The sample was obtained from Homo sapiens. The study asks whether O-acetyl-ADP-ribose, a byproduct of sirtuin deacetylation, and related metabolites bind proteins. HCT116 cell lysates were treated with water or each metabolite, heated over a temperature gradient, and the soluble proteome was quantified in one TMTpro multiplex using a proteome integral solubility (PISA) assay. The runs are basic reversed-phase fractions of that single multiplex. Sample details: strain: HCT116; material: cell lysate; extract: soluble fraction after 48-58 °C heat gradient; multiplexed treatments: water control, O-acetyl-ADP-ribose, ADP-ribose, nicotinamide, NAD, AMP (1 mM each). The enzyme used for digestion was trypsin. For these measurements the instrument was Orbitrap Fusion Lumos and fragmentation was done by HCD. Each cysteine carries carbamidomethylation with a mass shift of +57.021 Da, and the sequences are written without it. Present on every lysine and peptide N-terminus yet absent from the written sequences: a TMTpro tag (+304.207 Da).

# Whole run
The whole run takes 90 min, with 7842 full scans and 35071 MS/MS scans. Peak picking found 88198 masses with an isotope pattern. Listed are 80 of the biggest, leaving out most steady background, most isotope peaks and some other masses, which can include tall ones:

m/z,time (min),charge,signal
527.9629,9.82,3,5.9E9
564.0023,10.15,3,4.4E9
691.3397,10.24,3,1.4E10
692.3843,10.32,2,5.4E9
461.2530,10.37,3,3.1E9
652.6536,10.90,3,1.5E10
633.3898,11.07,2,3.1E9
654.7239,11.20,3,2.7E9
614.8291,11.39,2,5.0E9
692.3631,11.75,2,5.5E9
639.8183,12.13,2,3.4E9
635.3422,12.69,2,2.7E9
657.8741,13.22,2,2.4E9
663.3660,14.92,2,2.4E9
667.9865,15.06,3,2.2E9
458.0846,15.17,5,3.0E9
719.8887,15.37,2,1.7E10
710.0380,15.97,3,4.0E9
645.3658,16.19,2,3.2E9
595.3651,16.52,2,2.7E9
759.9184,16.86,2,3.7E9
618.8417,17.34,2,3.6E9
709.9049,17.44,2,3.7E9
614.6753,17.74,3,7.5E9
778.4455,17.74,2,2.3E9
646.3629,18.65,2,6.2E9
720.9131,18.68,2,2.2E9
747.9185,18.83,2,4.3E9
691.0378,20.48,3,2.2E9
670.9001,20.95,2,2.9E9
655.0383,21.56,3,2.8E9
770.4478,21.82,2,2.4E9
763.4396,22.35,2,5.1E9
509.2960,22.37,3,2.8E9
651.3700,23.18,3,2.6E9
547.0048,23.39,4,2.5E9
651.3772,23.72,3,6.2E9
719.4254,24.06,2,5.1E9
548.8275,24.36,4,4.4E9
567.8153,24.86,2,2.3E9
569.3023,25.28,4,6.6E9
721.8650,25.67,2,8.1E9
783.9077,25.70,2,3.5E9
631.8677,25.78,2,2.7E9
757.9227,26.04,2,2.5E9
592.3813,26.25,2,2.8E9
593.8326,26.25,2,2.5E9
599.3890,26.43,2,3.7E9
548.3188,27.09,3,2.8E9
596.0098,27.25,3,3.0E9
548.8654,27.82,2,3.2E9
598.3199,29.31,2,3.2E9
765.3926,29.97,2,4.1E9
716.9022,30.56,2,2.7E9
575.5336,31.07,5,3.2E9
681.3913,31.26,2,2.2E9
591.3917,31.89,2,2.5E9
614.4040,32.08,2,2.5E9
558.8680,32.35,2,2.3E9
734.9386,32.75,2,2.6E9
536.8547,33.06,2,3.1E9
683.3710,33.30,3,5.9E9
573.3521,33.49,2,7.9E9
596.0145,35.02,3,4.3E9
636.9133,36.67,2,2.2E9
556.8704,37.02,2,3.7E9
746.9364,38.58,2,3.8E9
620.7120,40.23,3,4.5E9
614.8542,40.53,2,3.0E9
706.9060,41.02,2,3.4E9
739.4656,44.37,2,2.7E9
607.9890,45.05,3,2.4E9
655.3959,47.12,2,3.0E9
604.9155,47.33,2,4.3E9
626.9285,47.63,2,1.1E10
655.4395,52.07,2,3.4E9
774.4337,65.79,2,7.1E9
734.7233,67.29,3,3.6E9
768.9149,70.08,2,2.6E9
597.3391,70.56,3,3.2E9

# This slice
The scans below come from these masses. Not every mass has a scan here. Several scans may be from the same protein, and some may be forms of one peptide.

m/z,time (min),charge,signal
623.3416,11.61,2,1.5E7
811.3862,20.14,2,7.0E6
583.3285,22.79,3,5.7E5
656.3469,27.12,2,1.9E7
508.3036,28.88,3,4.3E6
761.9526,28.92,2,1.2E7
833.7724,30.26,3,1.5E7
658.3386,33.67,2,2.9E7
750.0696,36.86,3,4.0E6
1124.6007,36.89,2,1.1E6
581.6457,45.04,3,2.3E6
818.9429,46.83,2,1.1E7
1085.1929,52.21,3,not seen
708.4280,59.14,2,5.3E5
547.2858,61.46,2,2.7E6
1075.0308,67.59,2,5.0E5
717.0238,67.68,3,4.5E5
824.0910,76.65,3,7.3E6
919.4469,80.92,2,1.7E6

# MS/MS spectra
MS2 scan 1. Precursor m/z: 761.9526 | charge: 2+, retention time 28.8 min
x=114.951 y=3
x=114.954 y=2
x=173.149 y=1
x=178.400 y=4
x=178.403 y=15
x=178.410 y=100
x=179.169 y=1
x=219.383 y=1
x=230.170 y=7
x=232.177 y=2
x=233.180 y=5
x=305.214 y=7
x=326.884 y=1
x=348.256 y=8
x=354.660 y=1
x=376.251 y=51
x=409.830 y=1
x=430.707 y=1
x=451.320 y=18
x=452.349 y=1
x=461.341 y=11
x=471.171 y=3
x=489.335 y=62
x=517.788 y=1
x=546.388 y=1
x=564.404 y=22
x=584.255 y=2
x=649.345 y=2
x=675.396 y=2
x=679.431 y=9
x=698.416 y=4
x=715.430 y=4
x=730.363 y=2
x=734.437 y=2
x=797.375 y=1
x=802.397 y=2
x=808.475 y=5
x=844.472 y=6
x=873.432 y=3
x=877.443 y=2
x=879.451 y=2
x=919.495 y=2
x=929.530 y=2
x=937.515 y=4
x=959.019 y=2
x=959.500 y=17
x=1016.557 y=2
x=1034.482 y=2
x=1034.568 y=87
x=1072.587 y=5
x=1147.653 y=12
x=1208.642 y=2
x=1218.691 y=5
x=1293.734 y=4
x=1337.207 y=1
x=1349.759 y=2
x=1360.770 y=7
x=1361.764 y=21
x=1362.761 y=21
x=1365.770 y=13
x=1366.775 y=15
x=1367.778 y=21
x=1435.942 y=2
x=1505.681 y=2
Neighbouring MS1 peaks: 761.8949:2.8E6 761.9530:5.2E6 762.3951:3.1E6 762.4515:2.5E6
Peptide matches:
  AIPEEDLK (prob. 0.99)
Interpreted peaks: 1034.57 [y6+], 489.34 [b2+], 376.25 [b1+], 564.40 [y2+], 451.32 [y1+], 959.50 [b6+], 1147.65 [y7+], 461.34 [a2+], 679.43 [y3+], 348.26 [a1+], 305.21 [intact tag], 844.47 [b5+], 808.48 [y4+], 1072.59 [b7+], 937.52 [y5+], 715.43 [b4+], 471.17 [int PEED], 1016.56 [y6-H2O+], 584.26 [int PEEDL], 517.79 [y6++]

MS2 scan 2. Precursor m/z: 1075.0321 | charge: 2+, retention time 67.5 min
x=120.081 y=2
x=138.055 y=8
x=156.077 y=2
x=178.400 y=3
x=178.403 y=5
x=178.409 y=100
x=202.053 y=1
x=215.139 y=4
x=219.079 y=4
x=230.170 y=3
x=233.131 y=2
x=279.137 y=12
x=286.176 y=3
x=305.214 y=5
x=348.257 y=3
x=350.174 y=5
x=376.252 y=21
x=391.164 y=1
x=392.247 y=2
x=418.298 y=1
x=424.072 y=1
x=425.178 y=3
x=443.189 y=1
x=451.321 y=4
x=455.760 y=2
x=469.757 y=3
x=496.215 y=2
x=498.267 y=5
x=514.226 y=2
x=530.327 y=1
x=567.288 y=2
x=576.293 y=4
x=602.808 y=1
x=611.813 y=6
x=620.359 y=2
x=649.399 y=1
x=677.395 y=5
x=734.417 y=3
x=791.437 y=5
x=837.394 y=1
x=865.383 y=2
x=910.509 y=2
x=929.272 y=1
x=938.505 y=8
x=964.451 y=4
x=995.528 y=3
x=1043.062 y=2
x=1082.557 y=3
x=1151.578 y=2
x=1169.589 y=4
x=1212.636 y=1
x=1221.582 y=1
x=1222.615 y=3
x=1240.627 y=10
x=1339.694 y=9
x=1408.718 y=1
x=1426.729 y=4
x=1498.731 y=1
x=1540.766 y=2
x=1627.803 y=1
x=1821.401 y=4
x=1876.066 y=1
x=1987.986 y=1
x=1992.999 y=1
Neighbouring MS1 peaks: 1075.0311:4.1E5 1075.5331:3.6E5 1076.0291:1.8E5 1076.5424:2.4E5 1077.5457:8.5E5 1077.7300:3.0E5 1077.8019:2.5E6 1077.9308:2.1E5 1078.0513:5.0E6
Peptide matches:
  APGFGGFGSSAVSGGSTAAM(ox)I (prob. 0.99)
Interpreted peaks: 376.25 [b1+], 279.14 [y2+], 1240.63 [b11+], 1339.69 [b12+], 938.51 [b7+], 350.17 [y3+], 677.40 [b4+], 791.44 [b6+], 305.21 [intact tag], 1169.59 [b10+], 215.14 [y2-CH4SO+], 1426.73 [b13+], 1222.62 [b11-H2O+], 1082.56 [b9+], 995.53 [b8+], 286.18 [y3-CH4SO+], 734.42 [b5+], 348.26 [a1+], 1151.58 [b10-H2O+], 120.08 [Imm-F], 1540.77 [b15+], 910.51 [a7+], 1627.80 [b16+], 649.40 [a4+], 1212.64 [a11+], 391.16 [int TAAM(ox)], 530.33 [b3+], 1408.72 [b13-H2O+]

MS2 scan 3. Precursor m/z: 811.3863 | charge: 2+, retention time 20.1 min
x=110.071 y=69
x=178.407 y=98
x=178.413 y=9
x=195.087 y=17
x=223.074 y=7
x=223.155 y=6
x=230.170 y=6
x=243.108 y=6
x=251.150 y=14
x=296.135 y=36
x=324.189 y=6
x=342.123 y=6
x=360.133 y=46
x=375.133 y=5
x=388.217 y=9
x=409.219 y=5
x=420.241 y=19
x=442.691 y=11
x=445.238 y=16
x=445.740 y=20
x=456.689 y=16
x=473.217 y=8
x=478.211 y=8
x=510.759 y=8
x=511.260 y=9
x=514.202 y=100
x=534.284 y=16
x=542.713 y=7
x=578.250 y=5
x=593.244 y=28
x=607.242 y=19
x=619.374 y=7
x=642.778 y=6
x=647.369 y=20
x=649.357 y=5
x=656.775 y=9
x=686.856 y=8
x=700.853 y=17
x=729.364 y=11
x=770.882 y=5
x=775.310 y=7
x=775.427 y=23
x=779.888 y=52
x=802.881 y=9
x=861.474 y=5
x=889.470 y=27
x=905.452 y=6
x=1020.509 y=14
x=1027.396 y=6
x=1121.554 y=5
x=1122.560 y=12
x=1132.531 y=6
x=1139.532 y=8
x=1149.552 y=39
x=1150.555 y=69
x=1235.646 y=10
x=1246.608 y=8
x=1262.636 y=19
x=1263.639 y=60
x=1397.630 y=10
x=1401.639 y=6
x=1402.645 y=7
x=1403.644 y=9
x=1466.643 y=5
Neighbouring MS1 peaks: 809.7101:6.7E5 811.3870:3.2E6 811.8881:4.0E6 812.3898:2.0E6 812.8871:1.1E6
Peptide matches:
  DGGLQNMELHGM(ox) (prob. 0.95)
Interpreted peaks: 110.07 [Imm-H], 360.13 [y3+], 1149.55 [b8+], 296.14 [y3-CH4SO+], 889.47 [b6+], 775.43 [b5+], 647.37 [b4+], 1262.64 [b9+], 420.24 [b1+], 534.28 [b3+], 1020.51 [b7+], 473.22 [y4+], 619.37 [a4+], 223.07 [y2+], 1132.53 [b8-NH3+], 342.12 [y3-H2O+], 409.22 [y4-CH4SO+], 1121.55 [a8+], 861.47 [a6+], 375.13 [int NME]

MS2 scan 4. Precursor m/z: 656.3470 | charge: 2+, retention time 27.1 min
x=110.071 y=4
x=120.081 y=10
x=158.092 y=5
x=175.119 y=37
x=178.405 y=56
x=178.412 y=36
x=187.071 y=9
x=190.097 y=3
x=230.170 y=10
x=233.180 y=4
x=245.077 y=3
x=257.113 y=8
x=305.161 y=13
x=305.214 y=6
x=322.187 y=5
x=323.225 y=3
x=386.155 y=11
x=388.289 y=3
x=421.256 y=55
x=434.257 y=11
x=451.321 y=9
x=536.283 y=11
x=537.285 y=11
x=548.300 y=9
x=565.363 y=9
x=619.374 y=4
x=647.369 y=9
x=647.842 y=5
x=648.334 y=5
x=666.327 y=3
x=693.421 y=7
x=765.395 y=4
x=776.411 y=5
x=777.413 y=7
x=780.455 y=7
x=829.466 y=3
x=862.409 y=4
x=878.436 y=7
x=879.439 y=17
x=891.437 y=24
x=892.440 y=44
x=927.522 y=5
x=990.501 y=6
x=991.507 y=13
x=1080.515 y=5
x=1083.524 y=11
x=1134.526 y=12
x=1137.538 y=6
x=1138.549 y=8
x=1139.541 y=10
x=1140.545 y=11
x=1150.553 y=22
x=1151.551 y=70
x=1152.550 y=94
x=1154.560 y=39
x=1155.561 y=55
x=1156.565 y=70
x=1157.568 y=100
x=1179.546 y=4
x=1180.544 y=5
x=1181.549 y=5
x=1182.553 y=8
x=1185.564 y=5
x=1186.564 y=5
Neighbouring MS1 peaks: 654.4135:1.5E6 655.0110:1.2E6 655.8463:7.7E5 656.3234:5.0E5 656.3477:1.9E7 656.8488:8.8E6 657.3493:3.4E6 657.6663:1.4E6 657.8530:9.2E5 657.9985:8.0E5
Peptide matches:
  ENVEDVFR (prob. 0.99)
Interpreted peaks: 421.26 [y3+], 175.12 [y1+], 891.44 [b5+], 305.16 [y2-NH3+], 434.26 [b1+], 536.28 [y4+], 120.08 [Imm-F], 647.37 [b3+], 548.30 [b2+], 878.44 [y7+], 305.21 [intact tag], 990.50 [b6+], 322.19 [y2+], 776.41 [b4+], 158.09 [y1-NH3+], 619.37 [a3+]

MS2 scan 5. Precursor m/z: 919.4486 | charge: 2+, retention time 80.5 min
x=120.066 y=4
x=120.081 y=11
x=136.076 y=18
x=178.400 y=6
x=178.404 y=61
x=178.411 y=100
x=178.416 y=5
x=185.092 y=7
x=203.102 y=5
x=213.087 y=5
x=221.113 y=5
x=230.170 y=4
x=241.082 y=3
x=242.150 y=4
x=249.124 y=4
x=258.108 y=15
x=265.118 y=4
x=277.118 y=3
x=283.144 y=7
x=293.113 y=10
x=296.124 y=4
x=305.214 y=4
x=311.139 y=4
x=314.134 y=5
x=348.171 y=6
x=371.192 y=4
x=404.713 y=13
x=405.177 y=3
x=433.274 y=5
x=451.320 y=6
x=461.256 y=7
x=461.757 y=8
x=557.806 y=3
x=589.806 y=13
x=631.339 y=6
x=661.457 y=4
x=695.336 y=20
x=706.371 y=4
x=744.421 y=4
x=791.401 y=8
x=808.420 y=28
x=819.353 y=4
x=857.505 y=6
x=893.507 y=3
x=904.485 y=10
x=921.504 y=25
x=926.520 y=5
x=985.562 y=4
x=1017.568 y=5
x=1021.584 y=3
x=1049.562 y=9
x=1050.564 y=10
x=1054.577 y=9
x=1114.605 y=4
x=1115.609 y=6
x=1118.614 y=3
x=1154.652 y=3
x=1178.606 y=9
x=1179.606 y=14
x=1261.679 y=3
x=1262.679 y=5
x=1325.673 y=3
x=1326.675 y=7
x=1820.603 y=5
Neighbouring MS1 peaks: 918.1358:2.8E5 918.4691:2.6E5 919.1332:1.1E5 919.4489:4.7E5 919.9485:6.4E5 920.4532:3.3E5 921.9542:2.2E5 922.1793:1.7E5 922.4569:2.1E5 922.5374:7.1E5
Peptide matches:
  QM(ox)DLLQEFYETT (prob. 0.99)
Interpreted peaks: 808.42 [b4+], 921.50 [b5+], 695.34 [b3+], 136.08 [Imm-Y], 120.08 [Imm-F], 904.49 [b5-NH3+], 1050.56 [b6+ 13C], 1049.56 [b6+], 1178.61 [b7+], 791.40 [b4-NH3+], 631.34 [b3-CH4SO+], 857.51 [b5-CH4SO+], 221.11 [y2+], 433.27 [b1+], 203.10 [y2-H2O+], 1114.61 [b7-CH4SO+], 985.56 [b6-CH4SO+], 744.42 [b4-CH4SO+], 371.19 [int LQE], 305.21 [intact tag], 120.07 [y1+], 1261.68 [b8-CH4SO+], 1325.67 [b8+], 405.18 [int QEF], 893.51 [a5+]

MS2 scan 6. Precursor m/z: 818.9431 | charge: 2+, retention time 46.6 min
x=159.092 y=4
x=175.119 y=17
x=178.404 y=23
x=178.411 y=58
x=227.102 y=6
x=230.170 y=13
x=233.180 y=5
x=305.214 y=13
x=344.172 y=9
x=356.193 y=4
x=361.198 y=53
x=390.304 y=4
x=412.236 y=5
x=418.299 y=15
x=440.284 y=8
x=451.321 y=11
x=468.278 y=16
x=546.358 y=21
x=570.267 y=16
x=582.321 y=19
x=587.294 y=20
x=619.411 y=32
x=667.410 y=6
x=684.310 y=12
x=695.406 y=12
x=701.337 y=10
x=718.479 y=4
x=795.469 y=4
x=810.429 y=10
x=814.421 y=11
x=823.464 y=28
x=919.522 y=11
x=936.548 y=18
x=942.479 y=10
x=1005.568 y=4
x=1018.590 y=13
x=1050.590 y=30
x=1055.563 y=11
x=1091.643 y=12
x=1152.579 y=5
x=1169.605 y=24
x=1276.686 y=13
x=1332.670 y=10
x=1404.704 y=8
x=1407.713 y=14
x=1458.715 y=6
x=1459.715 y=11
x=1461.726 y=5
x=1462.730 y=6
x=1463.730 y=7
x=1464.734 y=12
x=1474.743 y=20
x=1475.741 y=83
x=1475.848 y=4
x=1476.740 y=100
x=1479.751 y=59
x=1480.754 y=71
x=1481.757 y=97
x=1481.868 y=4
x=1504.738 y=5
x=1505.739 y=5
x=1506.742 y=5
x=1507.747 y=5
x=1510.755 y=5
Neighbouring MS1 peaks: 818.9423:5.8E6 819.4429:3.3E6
Peptide matches:
  YNLQLNPEWR (prob. 0.99)
Interpreted peaks: 361.20 [y2+], 1050.59 [b6+], 823.46 [b4+], 1169.61 [y9+], 587.29 [y4+], 582.32 [b2+], 936.55 [b5+], 175.12 [y1+], 468.28 [b1+], 570.27 [y4-NH3+], 305.21 [intact tag], 1276.69 [b8+], 695.41 [b3+], 684.31 [y5-NH3+], 1055.56 [y8+], 919.52 [b5-NH3+], 814.42 [y6+], 942.48 [y7+], 810.43 [p-NH3++], 701.34 [y5+], 344.17 [y2-NH3+], 440.28 [a1+], 667.41 [a3+], 1152.58 [y9-NH3+], 159.09 [Imm-W], 795.47 [a4+], 356.19 [int NLQ]

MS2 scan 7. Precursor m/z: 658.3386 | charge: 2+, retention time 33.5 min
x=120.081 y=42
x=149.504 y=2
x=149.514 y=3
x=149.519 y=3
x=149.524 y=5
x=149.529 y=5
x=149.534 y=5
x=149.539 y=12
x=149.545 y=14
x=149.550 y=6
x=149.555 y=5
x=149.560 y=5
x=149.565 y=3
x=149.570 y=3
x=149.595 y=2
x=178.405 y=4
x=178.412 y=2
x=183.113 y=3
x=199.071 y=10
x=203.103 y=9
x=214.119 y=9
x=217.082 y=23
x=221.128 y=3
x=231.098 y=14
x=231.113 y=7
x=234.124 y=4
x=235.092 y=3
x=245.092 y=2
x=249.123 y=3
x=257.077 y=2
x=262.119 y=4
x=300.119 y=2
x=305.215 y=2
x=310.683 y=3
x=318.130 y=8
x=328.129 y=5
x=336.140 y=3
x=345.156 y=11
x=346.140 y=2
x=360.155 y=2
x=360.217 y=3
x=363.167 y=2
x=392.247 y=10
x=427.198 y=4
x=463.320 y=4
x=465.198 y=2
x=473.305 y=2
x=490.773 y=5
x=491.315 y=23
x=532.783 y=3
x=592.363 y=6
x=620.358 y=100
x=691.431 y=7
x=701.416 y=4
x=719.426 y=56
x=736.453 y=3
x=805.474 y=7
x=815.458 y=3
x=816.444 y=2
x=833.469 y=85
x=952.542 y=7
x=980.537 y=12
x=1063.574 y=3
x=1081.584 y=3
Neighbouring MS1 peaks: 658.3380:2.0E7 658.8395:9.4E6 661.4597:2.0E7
Peptide matches:
  SVEVNFTES (prob. 0.99)
Interpreted peaks: 620.36 [b3+], 833.47 [b5+], 719.43 [b4+], 120.08 [Imm-F], 217.08 [y2-H2O+], 491.32 [b2+], 231.10 [int TE], 980.54 [b6+], 345.16 [int NFT-H2O], 392.25 [b1+], 214.12 [int VN], 203.10 [int TE-CO], 318.13 [y3-H2O+], 231.11 [int FT-H2O], 691.43 [a4+], 805.47 [a5+], 952.54 [a6+], 592.36 [a3+], 234.12 [int NF-CO], 262.12 [int NF], 701.42 [b4-H2O+], 463.32 [a2+], 249.12 [int FT], 815.46 [b5-H2O+], 221.13 [int FT-CO], 336.14 [y3+], 1063.57 [b7-H2O+], 235.09 [y2+], 1081.58 [b7+], 473.31 [b2-H2O+], 816.44 [b5-NH3+], 305.22 [intact tag], 363.17 [int NFT], 465.20 [y4-H2O+]

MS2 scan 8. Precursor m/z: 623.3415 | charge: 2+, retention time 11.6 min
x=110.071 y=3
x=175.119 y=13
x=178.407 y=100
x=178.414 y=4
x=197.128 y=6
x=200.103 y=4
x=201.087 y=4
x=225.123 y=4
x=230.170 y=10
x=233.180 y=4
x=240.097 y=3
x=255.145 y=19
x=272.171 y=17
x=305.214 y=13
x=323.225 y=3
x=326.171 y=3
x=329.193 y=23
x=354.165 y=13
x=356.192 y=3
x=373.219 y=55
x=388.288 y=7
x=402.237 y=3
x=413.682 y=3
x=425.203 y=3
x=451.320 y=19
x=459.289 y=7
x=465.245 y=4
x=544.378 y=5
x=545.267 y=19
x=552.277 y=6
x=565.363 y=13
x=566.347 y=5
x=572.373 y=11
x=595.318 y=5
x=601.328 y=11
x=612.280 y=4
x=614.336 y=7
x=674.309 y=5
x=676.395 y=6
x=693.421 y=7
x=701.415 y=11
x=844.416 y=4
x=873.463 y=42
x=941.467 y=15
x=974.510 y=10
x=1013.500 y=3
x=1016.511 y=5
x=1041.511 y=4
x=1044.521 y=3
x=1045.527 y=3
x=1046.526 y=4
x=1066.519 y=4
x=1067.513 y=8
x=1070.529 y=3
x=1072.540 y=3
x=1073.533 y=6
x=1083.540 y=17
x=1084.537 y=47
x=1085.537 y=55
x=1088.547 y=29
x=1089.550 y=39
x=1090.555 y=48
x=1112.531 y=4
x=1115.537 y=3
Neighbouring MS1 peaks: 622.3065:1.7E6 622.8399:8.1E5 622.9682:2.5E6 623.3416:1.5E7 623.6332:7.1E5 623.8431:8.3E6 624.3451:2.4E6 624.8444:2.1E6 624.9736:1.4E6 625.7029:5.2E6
Peptide matches:
  PGIEGDTPR (prob. 0.99)
Interpreted peaks: 373.22 [y3+], 873.46 [b6+], 255.15 [y2-NH3+], 545.27 [y5+], 272.17 [y2+], 305.21 [intact tag], 175.12 [y1+], 572.37 [b3+], 701.42 [b4+], 974.51 [b7+], 614.34 [p-H2O++], 459.29 [b2+], 544.38 [a3+], 674.31 [y6+], 844.42 [y8+], 356.19 [y3-NH3+]

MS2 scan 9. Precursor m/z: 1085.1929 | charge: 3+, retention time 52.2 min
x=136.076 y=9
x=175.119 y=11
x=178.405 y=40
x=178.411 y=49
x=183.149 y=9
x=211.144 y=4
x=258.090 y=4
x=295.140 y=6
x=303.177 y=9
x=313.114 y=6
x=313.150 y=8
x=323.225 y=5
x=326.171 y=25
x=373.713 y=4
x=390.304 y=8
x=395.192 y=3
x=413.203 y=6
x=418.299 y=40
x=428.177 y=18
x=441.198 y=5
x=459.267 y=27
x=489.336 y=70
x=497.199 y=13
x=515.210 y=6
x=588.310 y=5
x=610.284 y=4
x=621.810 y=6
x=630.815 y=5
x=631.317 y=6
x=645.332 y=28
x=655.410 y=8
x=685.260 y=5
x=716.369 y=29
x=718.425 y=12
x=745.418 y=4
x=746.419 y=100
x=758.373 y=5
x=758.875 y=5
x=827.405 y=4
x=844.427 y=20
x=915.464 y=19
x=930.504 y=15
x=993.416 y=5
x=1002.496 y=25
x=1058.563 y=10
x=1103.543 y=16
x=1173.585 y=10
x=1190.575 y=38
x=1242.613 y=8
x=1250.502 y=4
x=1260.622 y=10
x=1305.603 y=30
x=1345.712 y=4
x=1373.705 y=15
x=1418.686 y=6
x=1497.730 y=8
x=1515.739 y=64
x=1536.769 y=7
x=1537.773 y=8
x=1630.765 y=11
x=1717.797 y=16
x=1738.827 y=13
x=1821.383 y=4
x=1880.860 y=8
Peptide matches:
  IAPCPSQDSLYSDPLDSTSAQAGEGVQR (prob. 0.99)
Interpreted peaks: 746.42 [b4+], 489.34 [b2+], 1515.74 [y15+], 418.30 [b1+], 1190.58 [y12+], 1305.60 [y13+], 716.37 [y7+], 645.33 [y6+], 459.27 [y4+], 326.17 [int DPL], 1002.50 [y10+], 844.43 [y8+], 915.46 [y9+], 428.18 [int PSQD], 1103.54 [y11+], 1717.80 [y17+], 930.50 [b6+], 1373.71 [b10+], 1738.83 [b13+], 718.43 [a4+], 1630.77 [y16+], 175.12 [y1+], 1173.59 [b8+], 1260.62 [b9+], 1058.56 [b7+], 183.15 [int PL-CO], 136.08 [Imm-Y], 303.18 [y2+], 1880.86 [y18+], 390.30 [a1+], 1497.73 [y15-H2O+], 313.15 [int PSQ], 1537.77 [b11+ 13C], 1242.61 [b9-H2O+], 1536.77 [b11+], 413.20 [int SDPL], 1418.69 [y14+], 295.14 [int PSQ-H2O], 515.21 [int PSQDS], 758.88 [y15++ 13C], 588.31 [y5+], 685.26 [int PCPSQD], 441.20 [int DPLD], 758.37 [y15++], 1345.71 [a10+], 827.41 [y8-NH3+], 258.09 [int PC], 211.14 [int PL]

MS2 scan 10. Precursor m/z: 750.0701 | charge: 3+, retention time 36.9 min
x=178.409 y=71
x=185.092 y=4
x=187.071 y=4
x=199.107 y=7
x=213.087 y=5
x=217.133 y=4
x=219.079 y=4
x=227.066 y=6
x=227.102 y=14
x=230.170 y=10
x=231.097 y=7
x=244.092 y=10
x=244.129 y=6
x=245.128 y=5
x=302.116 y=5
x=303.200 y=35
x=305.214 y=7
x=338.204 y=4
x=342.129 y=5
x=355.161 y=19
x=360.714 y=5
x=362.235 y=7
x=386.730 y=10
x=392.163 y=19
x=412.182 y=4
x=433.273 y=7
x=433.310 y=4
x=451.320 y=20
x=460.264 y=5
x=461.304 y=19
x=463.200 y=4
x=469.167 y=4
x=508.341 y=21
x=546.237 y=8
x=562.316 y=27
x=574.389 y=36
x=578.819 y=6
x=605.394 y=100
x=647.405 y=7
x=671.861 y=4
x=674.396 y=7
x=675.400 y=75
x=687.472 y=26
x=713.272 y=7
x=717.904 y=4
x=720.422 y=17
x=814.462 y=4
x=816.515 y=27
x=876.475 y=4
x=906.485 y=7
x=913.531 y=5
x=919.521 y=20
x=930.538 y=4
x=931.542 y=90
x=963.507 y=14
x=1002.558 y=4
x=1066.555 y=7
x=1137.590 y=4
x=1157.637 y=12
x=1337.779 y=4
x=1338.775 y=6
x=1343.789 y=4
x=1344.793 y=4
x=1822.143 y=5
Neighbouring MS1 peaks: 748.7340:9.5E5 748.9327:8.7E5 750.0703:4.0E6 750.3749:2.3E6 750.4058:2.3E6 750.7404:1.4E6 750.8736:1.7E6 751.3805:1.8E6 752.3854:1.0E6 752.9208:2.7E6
Peptide matches:
  GVLLEDPEQGGEDPGK (prob. 0.99)
Interpreted peaks: 605.39 [y3+], 931.54 [b6+], 574.39 [b3+], 303.20 [y3++], 816.52 [b5+], 687.47 [b4+], 508.34 [y2+], 451.32 [y1+], 461.30 [b2+], 355.16 [int PEQ], 720.42 [y4+], 227.10 [int PE], 963.51 [y7+], 1157.64 [b8+], 244.09 [int GGE], 906.49 [y6+], 362.24 [b1+], 199.11 [int PE-CO], 305.21 [intact tag], 913.53 [b6-H2O+], 213.09 [int DP], 360.71 [y4++], 342.13 [int EDP], 433.31 [a2+], 187.07 [int GE], 412.18 [int PEQG], 185.09 [int DP-CO]

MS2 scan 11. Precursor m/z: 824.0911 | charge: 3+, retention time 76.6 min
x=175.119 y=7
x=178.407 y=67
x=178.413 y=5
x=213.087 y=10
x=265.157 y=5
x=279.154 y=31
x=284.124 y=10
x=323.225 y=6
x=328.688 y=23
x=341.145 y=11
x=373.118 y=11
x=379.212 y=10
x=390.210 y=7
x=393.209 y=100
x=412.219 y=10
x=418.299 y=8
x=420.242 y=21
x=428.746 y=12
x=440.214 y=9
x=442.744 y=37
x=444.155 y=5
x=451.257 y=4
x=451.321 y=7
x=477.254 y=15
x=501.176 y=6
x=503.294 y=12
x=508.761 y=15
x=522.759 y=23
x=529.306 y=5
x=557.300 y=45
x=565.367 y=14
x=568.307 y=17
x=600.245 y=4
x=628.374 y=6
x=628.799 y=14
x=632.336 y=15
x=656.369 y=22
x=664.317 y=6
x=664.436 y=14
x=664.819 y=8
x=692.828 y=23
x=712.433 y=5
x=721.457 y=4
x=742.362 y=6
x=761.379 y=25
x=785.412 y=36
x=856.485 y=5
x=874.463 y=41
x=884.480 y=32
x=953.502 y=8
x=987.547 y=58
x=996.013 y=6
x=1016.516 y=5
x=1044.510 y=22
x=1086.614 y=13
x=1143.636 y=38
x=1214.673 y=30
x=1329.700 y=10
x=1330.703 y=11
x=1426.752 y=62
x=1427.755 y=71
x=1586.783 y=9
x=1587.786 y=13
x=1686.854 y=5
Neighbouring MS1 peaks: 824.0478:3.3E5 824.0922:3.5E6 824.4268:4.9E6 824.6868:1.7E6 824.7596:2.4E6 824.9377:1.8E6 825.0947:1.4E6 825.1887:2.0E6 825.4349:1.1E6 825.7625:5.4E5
Peptide matches:
  DHVEVCPDAGVIIEELSQR (prob. 0.99)
Interpreted peaks: 393.21 [b4++], 1427.76 [y13+ 13C], 1426.75 [y13+], 987.55 [y8+], 557.30 [b2+], 874.46 [y7+], 1143.64 [y10+], 442.74 [b5++], 785.41 [b4+], 884.48 [b5+], 279.15 [b2++], 1214.67 [y11+], 761.38 [y6+], 328.69 [b3++], 522.76 [b6++], 692.83 [b10++], 1044.51 [b6+], 656.37 [b3+], 420.24 [b1+], 632.34 [y5+], 628.80 [b8++], 1587.79 [y14+ 13C], 1086.61 [y9+], 503.29 [y4+], 1330.70 [y12+ 13C], 373.12 [int CPD], 341.15 [int PDAG], 284.12 [int PDA], 1329.70 [y12+], 213.09 [int PD], 1586.78 [y14+], 440.21 [int PDAGV], 664.82 [b9++ 13C], 390.21 [y3+], 175.12 [y1+], 742.36 [b11++], 628.37 [a3+], 664.32 [b9++], 444.16 [int CPDA], 856.49 [a5+], 529.31 [a2+], 1016.52 [a6+]

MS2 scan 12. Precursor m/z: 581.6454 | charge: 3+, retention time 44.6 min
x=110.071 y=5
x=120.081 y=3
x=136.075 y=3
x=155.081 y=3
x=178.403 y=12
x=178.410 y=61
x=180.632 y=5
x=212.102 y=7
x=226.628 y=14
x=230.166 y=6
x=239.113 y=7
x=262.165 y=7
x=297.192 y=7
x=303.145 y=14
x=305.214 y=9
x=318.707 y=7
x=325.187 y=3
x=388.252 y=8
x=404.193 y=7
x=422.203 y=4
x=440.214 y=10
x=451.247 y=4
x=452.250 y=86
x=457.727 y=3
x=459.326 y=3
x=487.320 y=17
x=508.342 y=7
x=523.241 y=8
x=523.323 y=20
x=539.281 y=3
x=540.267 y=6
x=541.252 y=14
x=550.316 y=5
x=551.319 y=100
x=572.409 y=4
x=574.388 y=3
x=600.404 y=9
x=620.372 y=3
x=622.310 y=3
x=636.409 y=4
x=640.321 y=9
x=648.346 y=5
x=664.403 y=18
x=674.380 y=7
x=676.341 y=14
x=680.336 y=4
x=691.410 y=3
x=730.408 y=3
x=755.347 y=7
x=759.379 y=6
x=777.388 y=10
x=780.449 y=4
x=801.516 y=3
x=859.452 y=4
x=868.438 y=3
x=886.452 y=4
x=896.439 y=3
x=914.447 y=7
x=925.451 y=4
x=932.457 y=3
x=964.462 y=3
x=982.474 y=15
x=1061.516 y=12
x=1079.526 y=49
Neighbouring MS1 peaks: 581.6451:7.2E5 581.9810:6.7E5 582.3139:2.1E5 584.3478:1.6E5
Peptide matches:
  M(ox)VIPGGIDVHTHF (prob. 0.99)
Interpreted peaks: 551.32 [b2+], 452.25 [b1+], 1079.53 [y10+], 523.32 [a2+], 664.40 [b3+], 487.32 [b2-CH4SO+], 982.47 [y9+], 303.15 [y2+], 541.25 [y4+], 1061.52 [y10-H2O+], 440.21 [int PGGID], 640.32 [y5+], 305.21 [intact tag], 600.40 [b3-CH4SO+], 523.24 [y4-H2O+], 212.10 [int PGG], 239.11 [int HT], 404.19 [y3+], 755.35 [y6+], 540.27 [y10++], 110.07 [Imm-H], 636.41 [a3+], 925.45 [y8+], 539.28 [int PGGIDV], 155.08 [int PG], 325.19 [int IPGG], 868.44 [y7+], 964.46 [y9-H2O+], 622.31 [y5-H2O+], 120.08 [Imm-F]

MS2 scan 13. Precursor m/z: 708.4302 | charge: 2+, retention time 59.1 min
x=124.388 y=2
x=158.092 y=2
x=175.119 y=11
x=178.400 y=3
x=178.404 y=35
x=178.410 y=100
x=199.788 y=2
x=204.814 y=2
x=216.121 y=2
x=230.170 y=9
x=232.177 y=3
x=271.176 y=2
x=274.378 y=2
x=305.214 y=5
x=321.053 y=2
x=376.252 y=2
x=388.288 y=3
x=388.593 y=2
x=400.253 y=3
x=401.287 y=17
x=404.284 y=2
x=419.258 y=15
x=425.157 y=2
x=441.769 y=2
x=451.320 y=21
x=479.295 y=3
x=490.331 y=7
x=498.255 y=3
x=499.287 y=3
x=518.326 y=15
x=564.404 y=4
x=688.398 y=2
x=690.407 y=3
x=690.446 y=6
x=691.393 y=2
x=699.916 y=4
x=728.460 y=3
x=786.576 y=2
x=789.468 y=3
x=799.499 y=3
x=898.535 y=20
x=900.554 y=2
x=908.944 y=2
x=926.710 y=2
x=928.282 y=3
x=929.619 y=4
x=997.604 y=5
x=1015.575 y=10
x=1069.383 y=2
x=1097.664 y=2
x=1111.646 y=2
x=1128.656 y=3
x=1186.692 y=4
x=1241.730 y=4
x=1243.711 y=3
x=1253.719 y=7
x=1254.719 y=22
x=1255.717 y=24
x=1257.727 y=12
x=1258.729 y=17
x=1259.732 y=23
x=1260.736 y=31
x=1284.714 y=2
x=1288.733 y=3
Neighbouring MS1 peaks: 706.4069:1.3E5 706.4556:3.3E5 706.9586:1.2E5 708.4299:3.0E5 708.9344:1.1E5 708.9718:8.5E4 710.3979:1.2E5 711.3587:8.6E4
Peptide matches:
  NVPLATDLIR (prob. 0.99)
Interpreted peaks: 898.54 [y8+], 401.29 [y3+], 518.33 [b2+], 419.26 [b1+], 175.12 [y1+], 1015.58 [b7+], 490.33 [a2+], 305.21 [intact tag], 997.60 [y9+], 699.92 [p-NH3++], 728.46 [b4+], 498.26 [int PLATD], 1128.66 [b8+], 499.29 [y4-NH3+], 799.50 [b5+], 688.40 [y6+], 271.18 [y2-NH3+], 900.55 [b6+], 158.09 [y1-NH3+]

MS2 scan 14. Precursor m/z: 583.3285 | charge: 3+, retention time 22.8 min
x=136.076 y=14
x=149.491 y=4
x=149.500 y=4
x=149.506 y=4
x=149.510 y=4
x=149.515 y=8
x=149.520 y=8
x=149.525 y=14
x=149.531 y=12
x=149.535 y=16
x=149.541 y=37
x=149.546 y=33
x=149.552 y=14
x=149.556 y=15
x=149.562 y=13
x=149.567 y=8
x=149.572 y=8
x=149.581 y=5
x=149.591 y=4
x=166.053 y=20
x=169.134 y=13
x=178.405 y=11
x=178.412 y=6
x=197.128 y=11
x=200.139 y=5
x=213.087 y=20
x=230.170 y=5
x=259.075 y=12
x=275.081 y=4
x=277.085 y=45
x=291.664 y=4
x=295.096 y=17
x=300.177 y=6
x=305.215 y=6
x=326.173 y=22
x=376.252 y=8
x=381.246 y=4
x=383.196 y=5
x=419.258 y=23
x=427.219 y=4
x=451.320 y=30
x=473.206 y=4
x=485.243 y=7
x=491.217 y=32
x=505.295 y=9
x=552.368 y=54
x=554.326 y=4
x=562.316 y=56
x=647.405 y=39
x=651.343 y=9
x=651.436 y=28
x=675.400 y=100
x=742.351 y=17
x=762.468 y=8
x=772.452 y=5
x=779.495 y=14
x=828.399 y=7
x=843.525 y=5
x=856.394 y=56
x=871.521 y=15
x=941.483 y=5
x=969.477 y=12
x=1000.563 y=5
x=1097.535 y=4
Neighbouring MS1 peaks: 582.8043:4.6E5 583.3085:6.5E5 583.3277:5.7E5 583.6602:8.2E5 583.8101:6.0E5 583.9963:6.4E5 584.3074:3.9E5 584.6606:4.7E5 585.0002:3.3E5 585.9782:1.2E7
Peptide matches:
  NYCNIQVTK (prob. 0.99)
Interpreted peaks: 856.39 [b4+], 552.37 [y2+], 451.32 [y1+], 651.44 [y3+], 419.26 [b1+], 742.35 [b3+], 136.08 [Imm-Y], 779.50 [y4+], 969.48 [b5+], 762.47 [y4-NH3+], 828.40 [a4+], 305.22 [intact tag], 941.48 [a5+], 554.33 [a2+], 1097.54 [b6+], 381.25 [y4-H2O++]

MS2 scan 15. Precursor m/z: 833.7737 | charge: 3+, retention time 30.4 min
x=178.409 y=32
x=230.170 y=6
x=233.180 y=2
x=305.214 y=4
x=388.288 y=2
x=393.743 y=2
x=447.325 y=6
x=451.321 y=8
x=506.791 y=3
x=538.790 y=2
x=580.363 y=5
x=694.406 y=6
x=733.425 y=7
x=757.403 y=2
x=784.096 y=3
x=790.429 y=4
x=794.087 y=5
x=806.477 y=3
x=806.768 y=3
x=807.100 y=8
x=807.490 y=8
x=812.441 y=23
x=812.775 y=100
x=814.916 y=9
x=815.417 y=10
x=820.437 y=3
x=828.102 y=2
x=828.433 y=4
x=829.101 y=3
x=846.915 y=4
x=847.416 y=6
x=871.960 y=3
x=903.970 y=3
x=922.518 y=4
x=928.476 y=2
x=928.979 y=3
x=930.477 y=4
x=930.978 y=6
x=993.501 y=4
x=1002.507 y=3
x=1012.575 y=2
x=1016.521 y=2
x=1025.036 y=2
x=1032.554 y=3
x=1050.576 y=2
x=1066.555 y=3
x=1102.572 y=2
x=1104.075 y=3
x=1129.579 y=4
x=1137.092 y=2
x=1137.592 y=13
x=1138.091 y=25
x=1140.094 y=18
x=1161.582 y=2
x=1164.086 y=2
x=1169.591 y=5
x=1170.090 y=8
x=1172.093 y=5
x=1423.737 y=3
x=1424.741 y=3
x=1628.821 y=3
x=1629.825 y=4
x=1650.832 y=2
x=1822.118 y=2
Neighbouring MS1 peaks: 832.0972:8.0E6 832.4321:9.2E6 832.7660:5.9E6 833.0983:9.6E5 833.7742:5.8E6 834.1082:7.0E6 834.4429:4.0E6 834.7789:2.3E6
Peptide matches:
  M(ox)IERPEPEFQDLNEK (prob. 0.90)
Interpreted peaks: 812.44 [p-CH4SO+++], 451.32 [y1+], 807.49 [y4+], 694.41 [y3+], 847.42 [b11++ 13C], 580.36 [y2+], 846.92 [b11++], 828.43 [p-NH3+++ 13C], 1629.83 [b11-CH4SO+ 13C], 305.21 [intact tag], 922.52 [y5+], 1424.74 [y9+ 13C], 1423.74 [y9+], 1628.82 [b11-CH4SO+], 538.79 [b6++], 1012.58 [b6-CH4SO+], 828.10 [p-NH3+++], 1050.58 [y6+]

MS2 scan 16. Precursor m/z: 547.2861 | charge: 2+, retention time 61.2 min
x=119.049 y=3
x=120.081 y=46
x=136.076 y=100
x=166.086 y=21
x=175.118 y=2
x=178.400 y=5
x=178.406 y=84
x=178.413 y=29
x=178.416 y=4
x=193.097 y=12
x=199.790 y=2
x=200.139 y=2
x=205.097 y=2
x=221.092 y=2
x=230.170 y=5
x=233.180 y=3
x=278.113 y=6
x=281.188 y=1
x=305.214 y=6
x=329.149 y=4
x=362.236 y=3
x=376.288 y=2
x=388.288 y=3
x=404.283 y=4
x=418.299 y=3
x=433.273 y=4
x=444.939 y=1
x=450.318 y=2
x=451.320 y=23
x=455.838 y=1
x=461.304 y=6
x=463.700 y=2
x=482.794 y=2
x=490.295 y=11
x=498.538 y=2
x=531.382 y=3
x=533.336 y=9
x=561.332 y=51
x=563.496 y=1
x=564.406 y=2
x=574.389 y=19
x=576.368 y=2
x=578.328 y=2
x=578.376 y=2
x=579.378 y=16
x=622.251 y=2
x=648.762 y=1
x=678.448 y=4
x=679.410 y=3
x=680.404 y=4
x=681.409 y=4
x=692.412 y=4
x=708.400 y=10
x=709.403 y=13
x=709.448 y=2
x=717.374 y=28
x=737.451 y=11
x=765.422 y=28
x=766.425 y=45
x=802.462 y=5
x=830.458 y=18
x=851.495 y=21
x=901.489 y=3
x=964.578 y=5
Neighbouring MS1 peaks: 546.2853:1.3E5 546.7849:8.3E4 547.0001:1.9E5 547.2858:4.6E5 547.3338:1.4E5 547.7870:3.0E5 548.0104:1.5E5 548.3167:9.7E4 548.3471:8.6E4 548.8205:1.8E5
Peptide matches:
  GAGAFGYF (prob. 0.99)
Interpreted peaks: 136.08 [Imm-Y], 561.33 [b4+], 120.08 [Imm-F], 765.42 [b6+], 166.09 [y1+], 490.30 [b3+], 708.40 [b5+], 533.34 [a4+], 305.21 [intact tag], 433.27 [b2+], 329.15 [y2+], 680.40 [a5+], 362.24 [b1+]

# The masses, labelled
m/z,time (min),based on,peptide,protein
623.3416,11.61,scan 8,PGIEGDTPR,DPYSL3
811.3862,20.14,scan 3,DGGLQNMELHGM(ox),ARCN1
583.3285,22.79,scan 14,NYCNIQVTK,ARCN1
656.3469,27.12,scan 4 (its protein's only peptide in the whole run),ENVEDVFR,RHOF (rests on one peptide)
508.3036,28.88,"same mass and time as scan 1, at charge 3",AIPEEDLK,PHACTR4
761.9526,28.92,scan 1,AIPEEDLK,PHACTR4
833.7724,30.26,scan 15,M(ox)IERPEPEFQDLNEK,PDCD10
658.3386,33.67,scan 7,SVEVNFTES,PDCD10
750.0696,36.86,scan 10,GVLLEDPEQGGEDPGK,PHACTR4
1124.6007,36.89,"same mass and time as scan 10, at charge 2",GVLLEDPEQGGEDPGK,PHACTR4
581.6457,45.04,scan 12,M(ox)VIPGGIDVHTHF,DPYSL3 (or a close relative)
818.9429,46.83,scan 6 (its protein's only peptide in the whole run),YNLQLNPEWR,PIH1D1 (rests on one peptide)
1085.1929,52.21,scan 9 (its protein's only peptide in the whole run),IAPCPSQDSLYSDPLDSTSAQAGEGVQR,DOK1 (rests on one peptide)
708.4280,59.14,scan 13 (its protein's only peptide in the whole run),NVPLATDLIR,CCNG1 (rests on one peptide)
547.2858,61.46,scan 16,GAGAFGYF,CAT
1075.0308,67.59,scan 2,APGFGGFGSSAVSGGSTAAM(ox)I,ARCN1
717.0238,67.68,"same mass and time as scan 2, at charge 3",APGFGGFGSSAVSGGSTAAM(ox)I,ARCN1
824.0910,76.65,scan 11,DHVEVCPDAGVIIEELSQR,NDUFAF7
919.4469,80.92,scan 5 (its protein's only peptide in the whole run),QM(ox)DLLQEFYETT,COPS2 (rests on one peptide)

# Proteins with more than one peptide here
- Scans 1 and 10: 2 peptides of Phosphatase and actin regulator 4 (PHACTR4, Q8IZ21). These scans cover residues 82-97 and 135-142 of its 702 residues.
- Scans 2, 3 and 14: 3 peptides of Coatomer subunit delta (ARCN1, P48444). These scans cover residues 180-200, 289-300 and 477-485 of its 511 residues.
- Scans 7 and 15: 2 peptides of Programmed cell death protein 10 (PDCD10, Q9BUL8). These scans cover residues 71-79 and 92-106 of its 212 residues.
- Scans 8 and 12: 2 peptides of Isoform LCRMP-4 of Dihydropyrimidinase-related protein 3 (DPYSL3, Q14195-2). These scans cover residues 79-87 and 178-190 of its 684 residues. 1 of the peptides could also come from a close relative.